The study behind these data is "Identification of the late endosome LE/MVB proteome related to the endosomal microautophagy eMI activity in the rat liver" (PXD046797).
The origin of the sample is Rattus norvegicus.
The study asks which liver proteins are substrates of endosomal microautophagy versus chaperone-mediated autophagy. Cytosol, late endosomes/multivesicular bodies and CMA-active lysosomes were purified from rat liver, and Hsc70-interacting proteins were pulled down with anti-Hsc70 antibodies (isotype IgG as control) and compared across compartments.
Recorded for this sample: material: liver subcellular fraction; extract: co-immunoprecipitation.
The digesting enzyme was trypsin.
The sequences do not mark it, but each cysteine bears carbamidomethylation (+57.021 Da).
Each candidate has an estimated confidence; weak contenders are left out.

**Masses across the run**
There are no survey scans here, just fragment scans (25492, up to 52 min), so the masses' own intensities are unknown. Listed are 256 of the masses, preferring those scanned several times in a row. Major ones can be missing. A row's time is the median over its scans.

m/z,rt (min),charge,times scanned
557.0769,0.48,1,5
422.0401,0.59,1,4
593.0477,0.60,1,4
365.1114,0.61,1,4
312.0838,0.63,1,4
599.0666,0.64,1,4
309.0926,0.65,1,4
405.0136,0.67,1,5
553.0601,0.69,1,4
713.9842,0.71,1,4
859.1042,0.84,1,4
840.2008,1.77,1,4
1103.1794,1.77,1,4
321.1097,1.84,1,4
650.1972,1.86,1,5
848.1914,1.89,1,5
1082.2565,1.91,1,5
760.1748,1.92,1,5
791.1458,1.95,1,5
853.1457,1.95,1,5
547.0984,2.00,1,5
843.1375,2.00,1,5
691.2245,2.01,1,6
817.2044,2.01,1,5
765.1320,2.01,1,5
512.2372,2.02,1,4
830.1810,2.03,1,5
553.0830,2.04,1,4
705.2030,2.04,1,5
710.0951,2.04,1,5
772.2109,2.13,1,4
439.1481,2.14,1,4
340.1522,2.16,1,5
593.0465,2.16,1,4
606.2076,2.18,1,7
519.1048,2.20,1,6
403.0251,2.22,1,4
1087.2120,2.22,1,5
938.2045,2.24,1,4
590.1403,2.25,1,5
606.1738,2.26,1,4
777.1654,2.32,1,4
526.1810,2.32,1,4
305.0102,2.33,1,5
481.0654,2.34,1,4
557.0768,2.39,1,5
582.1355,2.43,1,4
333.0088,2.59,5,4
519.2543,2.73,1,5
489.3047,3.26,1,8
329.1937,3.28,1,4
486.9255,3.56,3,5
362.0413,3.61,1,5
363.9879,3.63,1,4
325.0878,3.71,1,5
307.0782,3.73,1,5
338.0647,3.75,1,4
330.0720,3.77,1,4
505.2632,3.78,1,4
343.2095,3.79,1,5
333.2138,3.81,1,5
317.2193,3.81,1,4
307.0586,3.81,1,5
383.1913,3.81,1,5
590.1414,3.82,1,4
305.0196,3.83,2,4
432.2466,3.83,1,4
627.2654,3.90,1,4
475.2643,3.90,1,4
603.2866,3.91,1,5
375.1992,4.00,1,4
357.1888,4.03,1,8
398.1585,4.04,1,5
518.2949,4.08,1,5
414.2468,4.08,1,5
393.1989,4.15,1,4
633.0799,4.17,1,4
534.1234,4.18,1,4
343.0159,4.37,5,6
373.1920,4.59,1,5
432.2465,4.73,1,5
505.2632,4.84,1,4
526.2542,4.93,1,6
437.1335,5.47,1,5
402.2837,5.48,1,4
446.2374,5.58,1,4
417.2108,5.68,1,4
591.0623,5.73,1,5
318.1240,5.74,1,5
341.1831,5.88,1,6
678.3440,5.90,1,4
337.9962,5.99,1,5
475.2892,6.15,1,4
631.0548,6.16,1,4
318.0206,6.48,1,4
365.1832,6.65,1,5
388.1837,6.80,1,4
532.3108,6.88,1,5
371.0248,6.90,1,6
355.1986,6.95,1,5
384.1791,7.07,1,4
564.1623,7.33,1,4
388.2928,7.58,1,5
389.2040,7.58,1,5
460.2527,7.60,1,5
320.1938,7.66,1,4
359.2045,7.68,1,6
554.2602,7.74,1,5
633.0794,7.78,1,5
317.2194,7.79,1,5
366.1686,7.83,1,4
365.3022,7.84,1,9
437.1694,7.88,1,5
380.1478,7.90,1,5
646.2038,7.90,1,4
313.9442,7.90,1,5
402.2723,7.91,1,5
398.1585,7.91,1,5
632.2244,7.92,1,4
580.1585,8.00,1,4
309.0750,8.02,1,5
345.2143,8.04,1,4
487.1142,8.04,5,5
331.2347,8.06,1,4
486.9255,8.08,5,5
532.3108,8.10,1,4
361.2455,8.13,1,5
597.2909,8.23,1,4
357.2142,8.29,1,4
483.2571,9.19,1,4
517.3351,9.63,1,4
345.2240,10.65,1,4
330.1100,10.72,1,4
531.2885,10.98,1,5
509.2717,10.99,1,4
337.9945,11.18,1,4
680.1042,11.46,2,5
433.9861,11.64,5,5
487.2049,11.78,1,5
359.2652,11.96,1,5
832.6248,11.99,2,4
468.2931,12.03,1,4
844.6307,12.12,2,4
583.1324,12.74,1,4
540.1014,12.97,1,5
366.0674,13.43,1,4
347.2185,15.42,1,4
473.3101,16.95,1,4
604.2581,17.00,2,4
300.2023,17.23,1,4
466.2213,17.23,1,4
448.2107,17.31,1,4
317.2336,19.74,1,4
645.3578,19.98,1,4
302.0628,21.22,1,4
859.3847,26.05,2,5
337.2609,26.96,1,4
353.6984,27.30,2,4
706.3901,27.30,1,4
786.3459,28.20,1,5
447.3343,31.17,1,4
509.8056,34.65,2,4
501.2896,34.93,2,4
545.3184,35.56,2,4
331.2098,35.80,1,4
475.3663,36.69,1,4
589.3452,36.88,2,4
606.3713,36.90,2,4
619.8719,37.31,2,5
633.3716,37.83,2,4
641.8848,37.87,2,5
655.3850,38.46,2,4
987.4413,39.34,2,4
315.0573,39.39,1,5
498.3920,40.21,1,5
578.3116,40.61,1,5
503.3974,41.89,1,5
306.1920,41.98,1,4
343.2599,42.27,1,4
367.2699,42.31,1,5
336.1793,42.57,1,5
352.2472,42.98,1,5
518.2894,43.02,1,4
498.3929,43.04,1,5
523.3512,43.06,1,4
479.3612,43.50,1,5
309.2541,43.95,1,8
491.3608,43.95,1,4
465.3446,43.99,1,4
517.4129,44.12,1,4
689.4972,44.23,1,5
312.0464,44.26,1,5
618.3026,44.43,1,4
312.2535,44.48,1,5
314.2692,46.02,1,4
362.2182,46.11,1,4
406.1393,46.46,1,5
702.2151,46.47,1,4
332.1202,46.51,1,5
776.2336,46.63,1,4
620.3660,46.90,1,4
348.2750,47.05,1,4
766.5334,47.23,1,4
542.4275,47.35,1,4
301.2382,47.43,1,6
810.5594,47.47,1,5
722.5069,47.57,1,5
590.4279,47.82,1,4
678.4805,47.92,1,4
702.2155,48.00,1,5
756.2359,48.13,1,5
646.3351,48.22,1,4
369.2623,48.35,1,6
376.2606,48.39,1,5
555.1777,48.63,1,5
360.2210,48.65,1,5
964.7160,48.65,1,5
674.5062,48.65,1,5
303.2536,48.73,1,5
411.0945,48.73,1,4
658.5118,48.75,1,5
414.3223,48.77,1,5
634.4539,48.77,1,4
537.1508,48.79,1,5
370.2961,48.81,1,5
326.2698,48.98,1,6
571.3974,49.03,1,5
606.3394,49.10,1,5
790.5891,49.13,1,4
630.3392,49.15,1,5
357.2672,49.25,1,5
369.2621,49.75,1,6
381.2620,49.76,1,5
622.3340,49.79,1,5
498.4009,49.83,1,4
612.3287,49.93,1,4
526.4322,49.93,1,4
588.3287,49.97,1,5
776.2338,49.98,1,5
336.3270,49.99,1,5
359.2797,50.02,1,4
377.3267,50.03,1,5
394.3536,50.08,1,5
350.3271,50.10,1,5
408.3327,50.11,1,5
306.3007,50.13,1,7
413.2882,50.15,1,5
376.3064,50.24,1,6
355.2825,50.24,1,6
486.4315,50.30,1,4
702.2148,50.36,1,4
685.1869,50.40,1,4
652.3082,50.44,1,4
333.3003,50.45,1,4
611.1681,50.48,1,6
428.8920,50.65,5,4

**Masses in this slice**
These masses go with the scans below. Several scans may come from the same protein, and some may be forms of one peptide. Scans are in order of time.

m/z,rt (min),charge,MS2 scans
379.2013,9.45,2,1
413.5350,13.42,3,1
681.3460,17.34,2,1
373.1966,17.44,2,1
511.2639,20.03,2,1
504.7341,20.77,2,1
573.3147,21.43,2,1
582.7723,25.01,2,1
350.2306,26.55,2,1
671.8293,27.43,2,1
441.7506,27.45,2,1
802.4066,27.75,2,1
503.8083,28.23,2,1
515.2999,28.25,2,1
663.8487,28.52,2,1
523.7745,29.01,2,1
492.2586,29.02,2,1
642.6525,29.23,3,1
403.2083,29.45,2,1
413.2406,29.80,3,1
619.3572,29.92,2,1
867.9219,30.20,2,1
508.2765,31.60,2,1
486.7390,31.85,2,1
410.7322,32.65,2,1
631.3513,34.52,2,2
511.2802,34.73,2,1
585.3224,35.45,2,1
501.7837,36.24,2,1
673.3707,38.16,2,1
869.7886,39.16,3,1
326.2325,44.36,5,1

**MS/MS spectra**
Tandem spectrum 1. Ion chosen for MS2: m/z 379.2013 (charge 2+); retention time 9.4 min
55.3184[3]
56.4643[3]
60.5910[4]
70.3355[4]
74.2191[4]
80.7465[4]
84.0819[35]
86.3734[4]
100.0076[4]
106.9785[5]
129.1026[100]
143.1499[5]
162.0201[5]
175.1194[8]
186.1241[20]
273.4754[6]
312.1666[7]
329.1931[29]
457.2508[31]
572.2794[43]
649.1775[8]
Rank 1: GKDQPGR (near certain, 98%)
Protein: Formimidoyltransferase-cyclodeaminase (Ftcd, O88618)
Interpreted peaks: 84.0819 [immonium K-NH3], 175.1194 [y1], 186.1241 [b2], 312.1666 [y3-NH3], 329.1931 [y3], 457.2508 [y4], 572.2794 [y5]

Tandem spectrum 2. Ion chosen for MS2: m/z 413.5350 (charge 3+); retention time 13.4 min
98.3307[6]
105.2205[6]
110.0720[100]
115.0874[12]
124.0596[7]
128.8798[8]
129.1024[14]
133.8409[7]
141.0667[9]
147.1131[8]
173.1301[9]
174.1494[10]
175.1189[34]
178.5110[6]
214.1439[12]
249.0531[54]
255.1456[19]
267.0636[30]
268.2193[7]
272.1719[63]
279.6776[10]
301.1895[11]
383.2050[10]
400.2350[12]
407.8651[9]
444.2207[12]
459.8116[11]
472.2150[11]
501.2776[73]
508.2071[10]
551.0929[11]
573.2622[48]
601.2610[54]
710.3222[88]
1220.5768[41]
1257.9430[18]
Rank 1: ADREEHTQPR (near certain, 99%)
Protein: LIM domain and actin-binding protein 1 (Lima1, F1LR10)
Interpreted peaks: 110.0720 [immonium H], 175.1189 [y1], 255.1456 [y2-NH3], 272.1719 [y2], 383.2050 [y3-NH3], 400.2350 [y3], 444.2207 [a4], 472.2150 [b4], 501.2776 [y4], 573.2622 [a5], 601.2610 [b5]

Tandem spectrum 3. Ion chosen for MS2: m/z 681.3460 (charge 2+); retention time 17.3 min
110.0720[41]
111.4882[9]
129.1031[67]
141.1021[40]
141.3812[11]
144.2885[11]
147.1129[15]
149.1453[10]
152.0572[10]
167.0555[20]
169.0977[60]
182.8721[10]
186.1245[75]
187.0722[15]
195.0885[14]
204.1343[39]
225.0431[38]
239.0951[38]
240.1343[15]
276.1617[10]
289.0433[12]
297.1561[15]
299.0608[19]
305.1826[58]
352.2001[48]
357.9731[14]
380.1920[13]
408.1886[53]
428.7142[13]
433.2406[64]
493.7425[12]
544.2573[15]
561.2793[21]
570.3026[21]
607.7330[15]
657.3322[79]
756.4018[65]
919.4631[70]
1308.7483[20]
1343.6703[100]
Rank 1: unknown

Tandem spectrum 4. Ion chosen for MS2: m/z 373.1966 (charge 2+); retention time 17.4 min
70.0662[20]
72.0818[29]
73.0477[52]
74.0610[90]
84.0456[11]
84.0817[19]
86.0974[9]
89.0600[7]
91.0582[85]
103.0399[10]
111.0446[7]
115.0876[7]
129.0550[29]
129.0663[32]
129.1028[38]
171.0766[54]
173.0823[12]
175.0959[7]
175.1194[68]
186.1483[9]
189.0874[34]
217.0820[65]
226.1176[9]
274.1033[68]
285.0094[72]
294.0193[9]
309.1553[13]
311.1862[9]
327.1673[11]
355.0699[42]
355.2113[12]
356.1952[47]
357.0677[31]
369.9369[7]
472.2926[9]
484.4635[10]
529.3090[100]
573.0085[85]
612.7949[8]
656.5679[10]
Rank 1: TDGVPTR (toss-up, 55%)
Protein: Ig-like domain-containing protein (ENSRNOG00000064697, A0A8I6A0F4), if the peptide is right
Interpreted peaks: 70.0662 [immonium P], 72.0818 [immonium V], 74.0610 [a1], 175.1194 [y1], 189.0874 [a2], 217.0820 [b2], 274.1033 [b3], 355.2113 [y3-H2O], 356.1952 [y3-NH3], 472.2926 [y4], 529.3090 [y5]

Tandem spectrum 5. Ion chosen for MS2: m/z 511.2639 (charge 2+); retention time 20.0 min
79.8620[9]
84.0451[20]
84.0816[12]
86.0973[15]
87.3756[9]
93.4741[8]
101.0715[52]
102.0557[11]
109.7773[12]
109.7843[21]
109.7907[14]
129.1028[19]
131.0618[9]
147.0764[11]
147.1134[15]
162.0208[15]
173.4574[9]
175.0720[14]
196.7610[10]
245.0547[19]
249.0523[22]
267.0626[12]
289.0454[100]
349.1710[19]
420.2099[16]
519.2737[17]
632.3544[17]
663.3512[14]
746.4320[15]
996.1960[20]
Rank 1: SSQSLVASDK (near certain, 99%)
Protein: Ig-like domain-containing protein (ENSRNOG00000068499, A0A8I6AAM9)
Interpreted peaks: 84.0451 [immonium Q-NH3], 84.0816 [immonium K-NH3], 86.0973 [immonium L/I], 101.0715 [immonium Q], 129.1028 [y1-H2O], 147.0764 [a2], 147.1134 [y1], 175.0720 [b2], 349.1710 [y3], 420.2099 [y4], 519.2737 [y5], 632.3544 [y6]

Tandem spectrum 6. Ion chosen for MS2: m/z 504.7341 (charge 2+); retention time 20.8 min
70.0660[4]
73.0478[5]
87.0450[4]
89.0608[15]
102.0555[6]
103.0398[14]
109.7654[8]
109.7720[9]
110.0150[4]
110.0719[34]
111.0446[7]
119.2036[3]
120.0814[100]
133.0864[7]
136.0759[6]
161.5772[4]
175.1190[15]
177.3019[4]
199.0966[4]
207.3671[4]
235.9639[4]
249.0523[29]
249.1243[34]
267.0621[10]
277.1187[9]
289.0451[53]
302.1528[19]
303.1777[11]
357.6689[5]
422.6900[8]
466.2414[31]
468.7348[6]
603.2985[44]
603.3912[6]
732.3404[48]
Rank 1: FEEHYQR (near certain, 98%)
Protein: Sulfotransferase 1E1 (Sult1e1, P52844)
Interpreted peaks: 102.0555 [immonium E], 110.0719 [immonium H], 120.0814 [immonium F], 136.0759 [immonium Y], 175.1190 [y1], 249.1243 [a2], 277.1187 [b2], 302.1528 [y4^2+], 303.1777 [y2], 357.6689 [y5-H2O^2+], 466.2414 [y3], 603.2985 [y4], 732.3404 [y5]

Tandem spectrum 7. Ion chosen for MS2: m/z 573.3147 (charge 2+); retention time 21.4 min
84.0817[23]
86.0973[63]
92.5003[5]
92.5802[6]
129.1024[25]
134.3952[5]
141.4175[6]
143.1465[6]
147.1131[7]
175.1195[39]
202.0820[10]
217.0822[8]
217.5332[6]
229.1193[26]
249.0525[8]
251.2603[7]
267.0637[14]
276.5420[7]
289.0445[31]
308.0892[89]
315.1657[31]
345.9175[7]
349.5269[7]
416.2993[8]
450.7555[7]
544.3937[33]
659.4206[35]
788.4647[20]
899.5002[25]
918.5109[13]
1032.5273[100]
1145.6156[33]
Rank 1: LDEEDKLKR (near certain, 99%)
Protein: Kynureninase (Kynu, P70712)
Interpreted peaks: 84.0817 [immonium K-NH3], 86.0973 [immonium L/I], 175.1195 [y1], 229.1193 [b2], 416.2993 [y3], 544.3937 [y4], 659.4206 [y5], 788.4647 [y6], 899.5002 [y7-H2O], 1032.5273 [y8], 1145.6156 [prec]

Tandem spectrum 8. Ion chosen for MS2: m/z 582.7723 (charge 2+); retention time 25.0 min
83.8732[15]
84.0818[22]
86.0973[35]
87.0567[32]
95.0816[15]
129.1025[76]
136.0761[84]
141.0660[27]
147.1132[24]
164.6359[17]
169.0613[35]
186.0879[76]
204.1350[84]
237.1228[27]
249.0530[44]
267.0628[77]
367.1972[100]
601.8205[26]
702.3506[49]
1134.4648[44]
Rank 1: ANNYATYYGK (near certain, 99%)
Protein: Ig-like domain-containing protein (A0ABK0LLE7)
Interpreted peaks: 84.0818 [immonium K-NH3], 87.0567 [immonium N], 129.1025 [y1-H2O], 136.0761 [immonium Y], 147.1132 [y1], 169.0613 [b2-NH3], 186.0879 [b2], 204.1350 [y2], 367.1972 [y3], 702.3506 [y6]

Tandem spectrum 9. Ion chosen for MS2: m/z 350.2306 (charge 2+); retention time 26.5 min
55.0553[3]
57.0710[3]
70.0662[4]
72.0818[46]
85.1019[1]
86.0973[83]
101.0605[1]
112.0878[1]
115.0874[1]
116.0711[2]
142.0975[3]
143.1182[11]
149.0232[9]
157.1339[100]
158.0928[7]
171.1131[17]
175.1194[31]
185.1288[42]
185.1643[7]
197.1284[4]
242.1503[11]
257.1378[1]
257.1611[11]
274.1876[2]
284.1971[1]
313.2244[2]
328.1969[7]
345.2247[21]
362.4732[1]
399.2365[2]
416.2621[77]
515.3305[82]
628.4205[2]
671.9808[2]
Rank 1: ALVAAVR (near certain, 99%)
Protein: Albumin (Alb, P02770)
Interpreted peaks: 72.0818 [immonium V], 86.0973 [immonium L/I], 112.0878 [immonium R-NH3], 143.1182 [internal VA-CO], 157.1339 [a2], 158.0928 [y1-NH3], 171.1131 [internal VA], 175.1194 [y1], 185.1288 [b2], 242.1503 [internal VAA], 257.1611 [y2-NH3], 274.1876 [y2], 284.1971 [b3], 328.1969 [y3-NH3], 345.2247 [y3], 399.2365 [y4-NH3], 416.2621 [y4], 515.3305 [y5], 628.4205 [y6]

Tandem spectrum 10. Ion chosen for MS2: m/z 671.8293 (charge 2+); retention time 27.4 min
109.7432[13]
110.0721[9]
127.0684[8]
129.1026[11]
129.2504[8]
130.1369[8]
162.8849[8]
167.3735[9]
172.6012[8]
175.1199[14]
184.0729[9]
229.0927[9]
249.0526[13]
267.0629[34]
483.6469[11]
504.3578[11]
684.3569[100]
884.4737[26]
Rank 1: NNTESLPQHFR (very likely, 90%)
Protein: LIM domain and actin-binding protein 1 (Lima1, F1LR10)
Interpreted peaks: 110.0721 [immonium H], 175.1199 [y1], 229.0927 [b2], 684.3569 [y5], 884.4737 [y7]

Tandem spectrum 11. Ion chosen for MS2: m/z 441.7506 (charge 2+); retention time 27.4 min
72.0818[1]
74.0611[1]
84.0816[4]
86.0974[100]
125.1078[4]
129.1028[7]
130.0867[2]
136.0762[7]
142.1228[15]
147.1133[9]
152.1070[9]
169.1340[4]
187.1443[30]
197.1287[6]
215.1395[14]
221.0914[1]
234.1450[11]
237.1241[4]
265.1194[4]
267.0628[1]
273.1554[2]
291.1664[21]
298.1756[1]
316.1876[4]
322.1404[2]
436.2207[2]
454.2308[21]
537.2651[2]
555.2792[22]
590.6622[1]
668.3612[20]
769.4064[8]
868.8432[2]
Rank 1: LTITYGSK (near certain, 99%)
Protein: Fatty acid-binding protein, liver (Fabp1, P02692)
Interpreted peaks: 74.0611 [immonium T], 84.0816 [immonium K-NH3], 86.0974 [immonium L/I], 129.1028 [y1-H2O], 130.0867 [y1-NH3], 136.0762 [immonium Y], 147.1133 [y1], 187.1443 [a2], 197.1287 [b2-H2O], 215.1395 [b2], 221.0914 [internal YG], 234.1450 [y2], 237.1241 [internal TY-CO], 265.1194 [internal TY], 273.1554 [y3-H2O], 291.1664 [y3], 298.1756 [internal TIT-H2O], 316.1876 [internal TIT], 322.1404 [internal TYG], 436.2207 [y4-H2O], 454.2308 [y4], 537.2651 [y5-H2O], 555.2792 [y5], 668.3612 [y6], 769.4064 [y7]

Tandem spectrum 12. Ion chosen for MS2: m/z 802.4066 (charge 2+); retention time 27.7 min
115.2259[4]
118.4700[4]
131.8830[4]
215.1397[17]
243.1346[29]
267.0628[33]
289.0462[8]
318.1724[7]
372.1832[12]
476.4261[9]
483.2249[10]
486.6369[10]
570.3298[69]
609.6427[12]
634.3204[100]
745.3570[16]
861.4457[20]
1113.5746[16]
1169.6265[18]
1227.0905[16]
Rank 1: LEESGGGLVQPGM(ox)SVK (very likely, 85%)
Protein: Ig-like domain-containing protein (A0ABK0LLE7)
Interpreted peaks: 215.1397 [a2], 243.1346 [b2], 372.1832 [b3], 634.3204 [y6], 745.3570 [y7-NH3], 861.4457 [y8]

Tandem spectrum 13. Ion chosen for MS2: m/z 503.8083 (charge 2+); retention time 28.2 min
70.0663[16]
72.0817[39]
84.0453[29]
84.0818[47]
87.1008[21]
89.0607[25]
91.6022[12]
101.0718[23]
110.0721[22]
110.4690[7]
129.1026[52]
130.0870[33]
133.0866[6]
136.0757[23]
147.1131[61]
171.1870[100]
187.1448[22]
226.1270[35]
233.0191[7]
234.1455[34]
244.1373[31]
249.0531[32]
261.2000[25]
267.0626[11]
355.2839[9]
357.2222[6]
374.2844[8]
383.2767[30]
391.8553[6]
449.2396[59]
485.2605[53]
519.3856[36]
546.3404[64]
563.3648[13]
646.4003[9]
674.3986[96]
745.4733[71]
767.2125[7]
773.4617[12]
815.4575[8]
Rank 1: RLIYQVSK (near certain, 98%)
Protein: Ig-like domain-containing protein (ENSRNOG00000068499, A0A8I6AAM9)
Interpreted peaks: 72.0817 [immonium V], 84.0453 [immonium Q-NH3], 84.0818 [immonium K-NH3], 101.0718 [immonium Q], 129.1026 [y1-H2O], 130.0870 [y1-NH3], 136.0757 [immonium Y], 147.1131 [y1], 234.1455 [y2], 355.2839 [a3], 383.2767 [b3], 546.3404 [b4], 646.4003 [a5], 674.3986 [b5], 745.4733 [a6], 773.4617 [b6]

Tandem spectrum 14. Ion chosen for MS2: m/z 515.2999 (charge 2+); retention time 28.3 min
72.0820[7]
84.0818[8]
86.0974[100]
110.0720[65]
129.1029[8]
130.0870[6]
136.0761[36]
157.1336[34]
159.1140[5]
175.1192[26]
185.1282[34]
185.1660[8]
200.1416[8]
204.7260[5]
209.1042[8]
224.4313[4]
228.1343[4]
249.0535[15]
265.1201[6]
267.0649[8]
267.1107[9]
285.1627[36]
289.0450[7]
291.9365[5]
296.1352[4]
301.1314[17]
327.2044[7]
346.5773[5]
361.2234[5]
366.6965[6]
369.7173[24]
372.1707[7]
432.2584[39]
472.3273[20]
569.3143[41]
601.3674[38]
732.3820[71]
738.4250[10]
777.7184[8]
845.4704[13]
Rank 1: ALIYHASVR (near certain, 99%)
Protein: Ig-like domain-containing protein (ENSRNOG00000064697, A0A8I6A0F4)
Interpreted peaks: 72.0820 [immonium V], 86.0974 [immonium L/I], 110.0720 [immonium H], 136.0761 [immonium Y], 157.1336 [a2], 175.1192 [y1], 185.1282 [b2], 209.1042 [internal HA], 285.1627 [y5^2+], 296.1352 [internal HAS], 301.1314 [internal YH], 361.2234 [y3], 366.6965 [y6^2+], 372.1707 [internal YHA], 432.2584 [y4], 569.3143 [y5], 732.3820 [y6], 845.4704 [y7]

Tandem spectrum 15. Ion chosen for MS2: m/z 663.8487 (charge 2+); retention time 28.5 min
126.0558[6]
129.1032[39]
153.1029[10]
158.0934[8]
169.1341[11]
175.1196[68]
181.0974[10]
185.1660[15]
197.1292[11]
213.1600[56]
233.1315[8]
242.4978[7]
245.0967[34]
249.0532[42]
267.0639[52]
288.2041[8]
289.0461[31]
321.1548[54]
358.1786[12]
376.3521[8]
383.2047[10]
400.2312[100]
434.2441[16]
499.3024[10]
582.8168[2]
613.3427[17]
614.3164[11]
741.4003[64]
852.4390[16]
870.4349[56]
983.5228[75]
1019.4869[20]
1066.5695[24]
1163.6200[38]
Rank 1: VPM(ox)LEQNVPGAR (near certain, 99%)
Protein: Sulfotransferase 1B1 (Sult1b1, P52847)
Interpreted peaks: 158.0934 [y1-NH3], 169.1341 [a2], 175.1196 [y1], 197.1292 [b2], 245.0967 [internal PM(ox)], 358.1786 [internal PM(ox)L], 383.2047 [y4-NH3], 400.2312 [y4], 499.3024 [y5], 613.3427 [y6], 614.3164 [y11^2+], 741.4003 [y7], 852.4390 [y8-H2O], 870.4349 [y8], 983.5228 [y9], 1066.5695 [y10-CH4SO], 1163.6200 [y11-CH4SO]

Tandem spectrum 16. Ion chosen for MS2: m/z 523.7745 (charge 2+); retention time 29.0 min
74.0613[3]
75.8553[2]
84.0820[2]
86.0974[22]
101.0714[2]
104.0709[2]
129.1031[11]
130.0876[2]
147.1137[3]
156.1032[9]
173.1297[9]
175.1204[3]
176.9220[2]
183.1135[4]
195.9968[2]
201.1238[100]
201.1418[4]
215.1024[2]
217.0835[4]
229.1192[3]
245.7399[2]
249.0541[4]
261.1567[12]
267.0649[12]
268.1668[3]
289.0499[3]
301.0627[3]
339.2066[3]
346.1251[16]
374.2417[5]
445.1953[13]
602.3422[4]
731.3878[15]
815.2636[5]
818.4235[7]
Rank 1: DISEEVLNK (near certain, 99%)
Protein: Sulfotransferase 1C1 (Sult1c1, P50237)
Interpreted peaks: 84.0820 [immonium K-NH3], 86.0974 [immonium L/I], 129.1031 [y1-H2O], 130.0876 [y1-NH3], 147.1137 [y1], 201.1238 [a2], 217.0835 [internal SE], 229.1192 [b2], 261.1567 [y2], 346.1251 [internal SEE], 374.2417 [y3], 445.1953 [b4], 731.3878 [y6], 818.4235 [y7]

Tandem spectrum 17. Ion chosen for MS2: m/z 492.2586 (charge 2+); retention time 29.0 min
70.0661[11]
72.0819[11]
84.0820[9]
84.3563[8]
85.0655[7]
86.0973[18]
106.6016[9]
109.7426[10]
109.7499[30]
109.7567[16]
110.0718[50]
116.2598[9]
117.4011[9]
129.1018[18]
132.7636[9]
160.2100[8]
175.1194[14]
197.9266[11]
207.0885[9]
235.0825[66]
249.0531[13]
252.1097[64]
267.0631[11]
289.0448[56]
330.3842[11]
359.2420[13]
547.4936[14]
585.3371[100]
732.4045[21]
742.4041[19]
Rank 1: NHFPEALR (very likely, 95%)
Protein: Sulfotransferase 1E1 (Sult1e1, P52844)
Interpreted peaks: 70.0661 [immonium P], 86.0973 [immonium L/I], 110.0718 [immonium H], 175.1194 [y1], 235.0825 [b2-NH3], 252.1097 [b2], 359.2420 [y3], 585.3371 [y5], 732.4045 [y6]

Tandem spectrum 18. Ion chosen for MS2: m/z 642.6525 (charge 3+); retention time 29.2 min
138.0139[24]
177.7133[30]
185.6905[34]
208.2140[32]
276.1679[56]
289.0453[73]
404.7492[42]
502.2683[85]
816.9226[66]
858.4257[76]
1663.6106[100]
Rank 1: M(ox)KDLHLGEQDLQPETR (toss-up, 60%)
Protein: Sulfotransferase 1C1 (Sult1c1, P50237), if the peptide is right
Interpreted peaks: 276.1679 [y2], 502.2683 [y4], 858.4257 [y7]

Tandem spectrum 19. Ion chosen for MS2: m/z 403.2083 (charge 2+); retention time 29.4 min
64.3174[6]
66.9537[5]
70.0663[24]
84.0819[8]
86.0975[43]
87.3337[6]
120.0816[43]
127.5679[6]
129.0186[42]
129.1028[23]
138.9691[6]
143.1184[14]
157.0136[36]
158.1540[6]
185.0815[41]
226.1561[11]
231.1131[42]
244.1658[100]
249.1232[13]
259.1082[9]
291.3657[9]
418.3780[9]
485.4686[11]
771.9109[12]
Rank 1: no confident match

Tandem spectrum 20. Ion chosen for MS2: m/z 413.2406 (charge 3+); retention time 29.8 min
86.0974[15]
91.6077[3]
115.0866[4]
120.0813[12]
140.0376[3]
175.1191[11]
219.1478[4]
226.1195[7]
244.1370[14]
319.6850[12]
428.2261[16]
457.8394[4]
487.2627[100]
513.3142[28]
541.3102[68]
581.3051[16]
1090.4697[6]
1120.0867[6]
Rank 1: SRPSLPLPQSR (near certain, 99%)
Protein: Fructose-1,6-bisphosphatase 1 (Fbp1, P19112)
Interpreted peaks: 86.0974 [immonium L/I], 175.1191 [y1], 226.1195 [internal PQ], 319.6850 [b6^2+], 428.2261 [b4], 487.2627 [y4], 513.3142 [a5], 541.3102 [b5]

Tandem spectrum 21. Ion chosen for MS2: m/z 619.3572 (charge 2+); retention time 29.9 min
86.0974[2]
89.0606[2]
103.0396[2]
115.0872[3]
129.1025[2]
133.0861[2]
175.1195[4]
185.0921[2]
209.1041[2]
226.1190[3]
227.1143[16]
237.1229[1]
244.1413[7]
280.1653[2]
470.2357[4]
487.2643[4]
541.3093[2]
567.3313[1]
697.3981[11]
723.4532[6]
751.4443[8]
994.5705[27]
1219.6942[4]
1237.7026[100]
Same neutral mass as scan 20, in a different charge state and at about the same time. Shared peaks include scan 20's b5, y1 and y4.
Rank 1: SRPSLPLPQSR (very likely, 90%)
Protein: Fructose-1,6-bisphosphatase 1 (Fbp1, P19112)
Interpreted peaks: 86.0974 [immonium L/I], 175.1195 [y1], 227.1143 [b2-NH3], 244.1413 [b2], 470.2357 [y4-NH3], 487.2643 [y4], 541.3093 [b5], 567.3313 [y10-NH3^2+], 697.3981 [y6], 723.4532 [a7], 751.4443 [b7], 994.5705 [y9], 1237.7026 [prec]

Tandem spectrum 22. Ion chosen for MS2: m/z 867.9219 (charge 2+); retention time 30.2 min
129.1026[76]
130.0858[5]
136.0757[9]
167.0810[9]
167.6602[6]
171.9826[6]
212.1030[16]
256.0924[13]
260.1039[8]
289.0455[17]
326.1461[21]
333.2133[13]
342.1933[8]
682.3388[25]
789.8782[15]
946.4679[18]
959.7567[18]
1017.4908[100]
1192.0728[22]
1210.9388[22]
Rank 1: TKPNNYATYYADSVK (very likely, 90%)
Protein: RCG21094 (rCG_21094, A6KDJ2)
Interpreted peaks: 129.1026 [y1-H2O], 130.0858 [y1-NH3], 136.0757 [immonium Y], 326.1461 [internal PNN], 333.2133 [y3], 682.3388 [y6], 946.4679 [y8], 1017.4908 [y9]

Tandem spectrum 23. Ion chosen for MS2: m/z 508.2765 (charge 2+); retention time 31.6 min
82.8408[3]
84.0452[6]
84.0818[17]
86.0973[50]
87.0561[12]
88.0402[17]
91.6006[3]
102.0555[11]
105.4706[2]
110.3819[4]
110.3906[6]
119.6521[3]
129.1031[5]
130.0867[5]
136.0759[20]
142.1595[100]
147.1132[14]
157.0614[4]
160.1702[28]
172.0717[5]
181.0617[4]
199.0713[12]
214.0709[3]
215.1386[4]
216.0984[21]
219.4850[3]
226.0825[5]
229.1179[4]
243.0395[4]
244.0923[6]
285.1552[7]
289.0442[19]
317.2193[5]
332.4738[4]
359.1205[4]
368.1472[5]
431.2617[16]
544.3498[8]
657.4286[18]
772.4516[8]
Rank 1: NEDLINGIK (near certain, 99%)
Protein: Sulfotransferase 1E1 (Sult1e1, P52844)
Interpreted peaks: 84.0452 [immonium E-H2O], 84.0818 [immonium K-NH3], 86.0973 [immonium L/I], 87.0561 [a1], 88.0402 [immonium D], 102.0555 [immonium E], 129.1031 [y1-H2O], 130.0867 [y1-NH3], 147.1132 [y1], 216.0984 [a2], 226.0825 [b2-H2O], 244.0923 [b2], 285.1552 [internal ING], 317.2193 [y3], 359.1205 [b3], 431.2617 [y4], 544.3498 [y5], 657.4286 [y6], 772.4516 [y7]

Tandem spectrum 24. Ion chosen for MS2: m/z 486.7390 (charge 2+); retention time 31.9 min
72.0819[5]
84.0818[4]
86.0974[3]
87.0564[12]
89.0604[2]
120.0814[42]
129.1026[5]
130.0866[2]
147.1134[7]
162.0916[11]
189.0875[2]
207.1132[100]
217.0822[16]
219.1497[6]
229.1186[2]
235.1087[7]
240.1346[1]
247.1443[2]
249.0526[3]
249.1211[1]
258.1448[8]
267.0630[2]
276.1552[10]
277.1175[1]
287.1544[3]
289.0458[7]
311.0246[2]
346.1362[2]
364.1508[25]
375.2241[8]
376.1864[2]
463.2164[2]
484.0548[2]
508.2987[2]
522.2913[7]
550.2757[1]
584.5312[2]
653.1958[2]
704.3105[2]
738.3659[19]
Rank 1: SFSEFVEK (near certain, 99%)
Protein: Sulfotransferase 1E1 (Sult1e1, P52844)
Interpreted peaks: 72.0819 [immonium V], 84.0818 [immonium K-NH3], 120.0814 [immonium F], 129.1026 [y1-H2O], 130.0866 [y1-NH3], 147.1134 [y1], 189.0875 [internal SE-CO], 207.1132 [a2], 217.0822 [internal SE], 219.1497 [internal FV-CO], 229.1186 [internal VE], 235.1087 [b2], 247.1443 [internal FV], 249.1211 [internal EF-CO], 258.1448 [y2-H2O], 276.1552 [y2], 277.1175 [internal EF], 364.1508 [internal FSE], 375.2241 [y3], 376.1864 [internal EFV], 463.2164 [internal SEFV], 522.2913 [y4], 738.3659 [y6]

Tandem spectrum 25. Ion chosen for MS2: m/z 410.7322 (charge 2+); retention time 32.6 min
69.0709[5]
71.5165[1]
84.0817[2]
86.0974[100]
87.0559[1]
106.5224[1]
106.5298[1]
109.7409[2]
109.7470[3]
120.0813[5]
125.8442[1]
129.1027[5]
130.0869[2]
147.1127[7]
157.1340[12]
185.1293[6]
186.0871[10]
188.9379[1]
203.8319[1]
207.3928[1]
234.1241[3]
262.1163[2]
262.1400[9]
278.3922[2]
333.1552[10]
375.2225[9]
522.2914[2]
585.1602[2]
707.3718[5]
Rank 1: IANFLDK (near certain, 99%)
Protein: Sulfotransferase 1B1 (Sult1b1, P52847)
Interpreted peaks: 84.0817 [immonium K-NH3], 86.0974 [immonium L/I], 87.0559 [immonium N], 120.0813 [immonium F], 129.1027 [y1-H2O], 130.0869 [y1-NH3], 147.1127 [y1], 157.1340 [a2], 185.1293 [b2], 186.0871 [internal AN], 234.1241 [internal NF-CO], 262.1163 [internal NF], 262.1400 [y2], 333.1552 [internal ANF], 375.2225 [y3], 522.2914 [y4], 707.3718 [y6]

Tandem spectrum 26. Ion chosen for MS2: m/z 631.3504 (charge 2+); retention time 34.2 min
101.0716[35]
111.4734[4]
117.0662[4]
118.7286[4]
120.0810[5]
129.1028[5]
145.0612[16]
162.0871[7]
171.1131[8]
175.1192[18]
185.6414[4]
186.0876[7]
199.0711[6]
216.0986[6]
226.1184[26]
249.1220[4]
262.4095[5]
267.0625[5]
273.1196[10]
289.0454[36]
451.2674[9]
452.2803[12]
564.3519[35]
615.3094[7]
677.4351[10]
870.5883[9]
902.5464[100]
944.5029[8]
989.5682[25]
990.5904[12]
Rank 1: SGQSPQILIYR (near certain, 99%)
Protein: Ig-like domain-containing protein (ENSRNOG00000068381, A0A8I6A7L1)
Interpreted peaks: 101.0716 [immonium Q], 117.0662 [a2], 145.0612 [b2], 175.1192 [y1], 186.0876 [internal GQ], 216.0986 [internal QS], 226.1184 [internal PQ], 273.1196 [b3], 451.2674 [y3], 564.3519 [y4], 677.4351 [y5], 902.5464 [y7]

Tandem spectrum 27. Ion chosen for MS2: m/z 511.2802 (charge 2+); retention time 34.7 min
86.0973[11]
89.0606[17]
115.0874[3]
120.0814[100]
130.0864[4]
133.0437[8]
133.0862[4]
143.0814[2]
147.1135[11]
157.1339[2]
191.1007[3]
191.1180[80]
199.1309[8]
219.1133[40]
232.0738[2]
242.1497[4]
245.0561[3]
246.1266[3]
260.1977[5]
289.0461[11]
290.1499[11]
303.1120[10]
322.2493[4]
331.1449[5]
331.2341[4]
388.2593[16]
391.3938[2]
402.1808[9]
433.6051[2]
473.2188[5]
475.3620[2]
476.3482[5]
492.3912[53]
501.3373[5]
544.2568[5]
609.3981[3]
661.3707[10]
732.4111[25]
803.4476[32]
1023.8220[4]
Rank 1: AFAACLGAIK (near certain, 99%)
Protein: Formimidoyltransferase-cyclodeaminase (Ftcd, O88618)
Interpreted peaks: 86.0973 [immonium L/I], 115.0874 [internal AA-CO], 120.0814 [immonium F], 130.0864 [y1-NH3], 133.0437 [immonium C(cam)], 143.0814 [internal AA], 147.1135 [y1], 191.1180 [a2], 219.1133 [b2], 232.0738 [internal AC], 242.1497 [internal LGA], 260.1977 [y2], 290.1499 [b3], 303.1120 [internal AAC], 331.1449 [internal CLG], 331.2341 [y3], 388.2593 [y4], 402.1808 [internal ACLG], 501.3373 [y5], 661.3707 [y6], 732.4111 [y7], 803.4476 [y8]

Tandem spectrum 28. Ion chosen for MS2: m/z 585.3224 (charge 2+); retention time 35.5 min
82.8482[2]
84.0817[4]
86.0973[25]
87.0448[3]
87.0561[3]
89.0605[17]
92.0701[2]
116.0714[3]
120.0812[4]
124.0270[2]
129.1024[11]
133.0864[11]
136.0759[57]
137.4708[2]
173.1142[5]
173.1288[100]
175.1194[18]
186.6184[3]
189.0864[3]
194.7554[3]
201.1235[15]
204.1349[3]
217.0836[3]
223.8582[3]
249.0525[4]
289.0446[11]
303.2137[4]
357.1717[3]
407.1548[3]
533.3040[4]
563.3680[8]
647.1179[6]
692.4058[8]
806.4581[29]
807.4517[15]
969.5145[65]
Rank 1: SIYNEFLKR (near certain, 99%)
Protein: 2-aminomuconic semialdehyde dehydrogenase (Aldh8a1, D3ZXY4)
Interpreted peaks: 84.0817 [immonium K-NH3], 86.0973 [immonium L/I], 87.0561 [immonium N], 120.0812 [immonium F], 136.0759 [immonium Y], 173.1288 [a2], 175.1194 [y1], 201.1235 [b2], 303.2137 [y2], 407.1548 [internal YNE], 563.3680 [y4], 692.4058 [y5], 806.4581 [y6], 969.5145 [y7]

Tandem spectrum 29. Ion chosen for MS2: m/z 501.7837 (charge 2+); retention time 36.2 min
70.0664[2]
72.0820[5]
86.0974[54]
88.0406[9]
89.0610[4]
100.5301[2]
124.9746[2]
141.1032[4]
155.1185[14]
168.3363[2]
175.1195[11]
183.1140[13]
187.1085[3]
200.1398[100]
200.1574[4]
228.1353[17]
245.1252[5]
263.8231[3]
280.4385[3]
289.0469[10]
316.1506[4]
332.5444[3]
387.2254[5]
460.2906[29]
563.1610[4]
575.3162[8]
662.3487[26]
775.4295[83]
Rank 1: NILSDVVSR (near certain, 99%)
Protein: Aldehyde oxidase 3 (Aox3, Q5QE80)
Interpreted peaks: 72.0820 [immonium V], 86.0974 [immonium L/I], 88.0406 [immonium D], 175.1195 [y1], 187.1085 [internal VS], 200.1398 [a2], 228.1353 [b2], 245.1252 [y2-NH3], 316.1506 [internal LSD], 460.2906 [y4], 575.3162 [y5], 662.3487 [y6], 775.4295 [y7]

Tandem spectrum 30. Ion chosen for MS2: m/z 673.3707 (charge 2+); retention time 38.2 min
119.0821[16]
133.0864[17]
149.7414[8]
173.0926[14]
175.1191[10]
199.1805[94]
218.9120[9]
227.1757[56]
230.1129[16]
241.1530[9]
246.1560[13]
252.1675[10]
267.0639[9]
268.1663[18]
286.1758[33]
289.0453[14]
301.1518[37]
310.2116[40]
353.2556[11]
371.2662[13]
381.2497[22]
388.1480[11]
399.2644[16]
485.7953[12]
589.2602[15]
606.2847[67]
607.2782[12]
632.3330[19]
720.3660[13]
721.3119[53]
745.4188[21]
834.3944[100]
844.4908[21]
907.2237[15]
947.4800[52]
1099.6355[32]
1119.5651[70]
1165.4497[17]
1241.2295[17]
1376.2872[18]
Rank 1: LLTAILDSTERN (very likely, 90%)
Protein: Kynureninase (Kynu, P70712)
Interpreted peaks: 173.0926 [internal TA], 199.1805 [a2], 227.1757 [b2], 268.1663 [internal LTA-H2O], 286.1758 [internal LTA], 310.2116 [b3-H2O], 371.2662 [a4], 381.2497 [b4-H2O], 399.2644 [b4], 589.2602 [y5-NH3], 606.2847 [y5], 721.3119 [y6], 834.3944 [y7], 947.4800 [y8], 1119.5651 [y10]

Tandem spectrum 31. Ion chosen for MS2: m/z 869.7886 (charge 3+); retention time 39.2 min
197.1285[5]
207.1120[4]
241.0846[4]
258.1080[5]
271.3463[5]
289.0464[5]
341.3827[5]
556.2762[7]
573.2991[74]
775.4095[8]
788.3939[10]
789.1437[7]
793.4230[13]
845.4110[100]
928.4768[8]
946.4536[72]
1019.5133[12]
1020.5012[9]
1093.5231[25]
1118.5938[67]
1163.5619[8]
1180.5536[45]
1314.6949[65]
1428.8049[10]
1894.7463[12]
Rank 1: VGEALVSHPEVPVISFTGSQPTAER (very likely, 90%)
Protein: 2-aminomuconic semialdehyde dehydrogenase (Aldh8a1, D3ZXY4)
Interpreted peaks: 197.1285 [internal VP], 258.1080 [internal GEA], 556.2762 [y5-NH3], 573.2991 [y5], 775.4095 [b8-H2O], 788.3939 [y7], 793.4230 [b8], 845.4110 [y8], 946.4536 [y9], 1019.5133 [b10], 1093.5231 [y10], 1118.5938 [b11], 1180.5536 [y11], 1314.6949 [b13]

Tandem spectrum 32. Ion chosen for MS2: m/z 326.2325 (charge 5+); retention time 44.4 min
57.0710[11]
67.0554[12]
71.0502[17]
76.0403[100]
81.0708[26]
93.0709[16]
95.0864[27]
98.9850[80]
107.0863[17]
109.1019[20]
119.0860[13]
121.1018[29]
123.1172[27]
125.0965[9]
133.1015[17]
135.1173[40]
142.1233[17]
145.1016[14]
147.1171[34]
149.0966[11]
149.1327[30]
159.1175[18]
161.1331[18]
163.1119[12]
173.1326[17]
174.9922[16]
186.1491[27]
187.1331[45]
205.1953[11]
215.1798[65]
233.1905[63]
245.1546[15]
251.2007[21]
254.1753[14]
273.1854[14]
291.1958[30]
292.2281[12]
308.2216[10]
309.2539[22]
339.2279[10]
Rank 1: no peptide assigned

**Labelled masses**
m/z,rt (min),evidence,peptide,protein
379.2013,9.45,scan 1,GKDQPGR,Ftcd
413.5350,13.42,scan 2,ADREEHTQPR,Lima1
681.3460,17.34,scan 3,unknown,-
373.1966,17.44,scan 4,TDGVPTR (uncertain),"Ig-like domain-containing protein (A0A8I6A0F4), if the peptide is right"
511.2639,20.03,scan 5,SSQSLVASDK,Ig-like domain-containing protein (A0A8I6AAM9)
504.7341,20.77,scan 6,FEEHYQR,Sult1e1
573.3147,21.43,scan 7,LDEEDKLKR,Kynu
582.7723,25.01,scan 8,ANNYATYYGK,Ig-like domain-containing protein (A0ABK0LLE7)
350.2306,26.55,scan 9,ALVAAVR,Alb
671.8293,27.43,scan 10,NNTESLPQHFR,Lima1
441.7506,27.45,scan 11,LTITYGSK,Fabp1
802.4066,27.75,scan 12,LEESGGGLVQPGM(ox)SVK,Ig-like domain-containing protein (A0ABK0LLE7)
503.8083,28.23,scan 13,RLIYQVSK,Ig-like domain-containing protein (A0A8I6AAM9)
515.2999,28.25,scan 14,ALIYHASVR,Ig-like domain-containing protein (A0A8I6A0F4)
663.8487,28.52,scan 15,VPM(ox)LEQNVPGAR,Sult1b1
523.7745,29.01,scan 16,DISEEVLNK,Sult1c1
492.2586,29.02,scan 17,NHFPEALR,Sult1e1
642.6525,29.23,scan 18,M(ox)KDLHLGEQDLQPETR (uncertain),"Sult1c1, if the peptide is right"
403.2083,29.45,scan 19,unknown,-
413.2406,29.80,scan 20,SRPSLPLPQSR,Fbp1
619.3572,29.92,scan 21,SRPSLPLPQSR,Fbp1
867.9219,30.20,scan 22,TKPNNYATYYADSVK,RCG21094 (A6KDJ2)
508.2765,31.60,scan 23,NEDLINGIK,Sult1e1
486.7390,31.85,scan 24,SFSEFVEK,Sult1e1
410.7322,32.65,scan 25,IANFLDK,Sult1b1
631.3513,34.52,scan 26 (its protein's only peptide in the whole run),SGQSPQILIYR,Ig-like domain-containing protein (A0A8I6A7L1) (rests on one peptide)
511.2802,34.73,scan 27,AFAACLGAIK,Ftcd
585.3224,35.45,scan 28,SIYNEFLKR,Aldh8a1
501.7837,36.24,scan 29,NILSDVVSR,Aox3
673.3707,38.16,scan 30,LLTAILDSTERN,Kynu
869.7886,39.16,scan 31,VGEALVSHPEVPVISFTGSQPTAER,Aldh8a1
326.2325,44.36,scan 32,unknown,-

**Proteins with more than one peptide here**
- Scans 1 and 27: 2 peptides of Formimidoyltransferase-cyclodeaminase (Ftcd, O88618). These scans cover residues 209-215 and 415-424 of its 541 residues.
- Scans 2 and 10: 2 peptides of LIM domain and actin-binding protein 1 (Lima1, F1LR10). These scans cover residues 55-65 and 118-127 of its 755 residues.
- Scans 5 and 13: 2 peptides of Ig-like domain-containing protein (ENSRNOG00000068499, A0A8I6AAM9). These scans cover residues 45-54 and 71-78 of its 166 residues.
- Scans 6, 17, 23 and 24: 4 peptides of Sulfotransferase 1E1 (Sult1e1, P52844). These scans cover residues 86-94, 154-161, 266-273 and 276-282 of its 295 residues.
- Scans 7 and 30: 2 peptides of Kynureninase (Kynu, P70712). These scans cover residues 33-41 and 453-464 of its 464 residues.
- Scans 8 and 12: 2 peptides of Ig-like domain-containing protein (A0ABK0LLE7). These scans cover residues 30-45 and 81-90 of its 133 residues.
- Scans 15 and 25: 2 peptides of Sulfotransferase 1B1 (Sult1b1, P52847). These scans cover residues 79-90 and 208-214 of its 299 residues.
- Scans 28 and 31: 2 peptides of 2-aminomuconic semialdehyde dehydrogenase (Aldh8a1, D3ZXY4). These scans cover residues 214-238 and 298-306 of its 487 residues.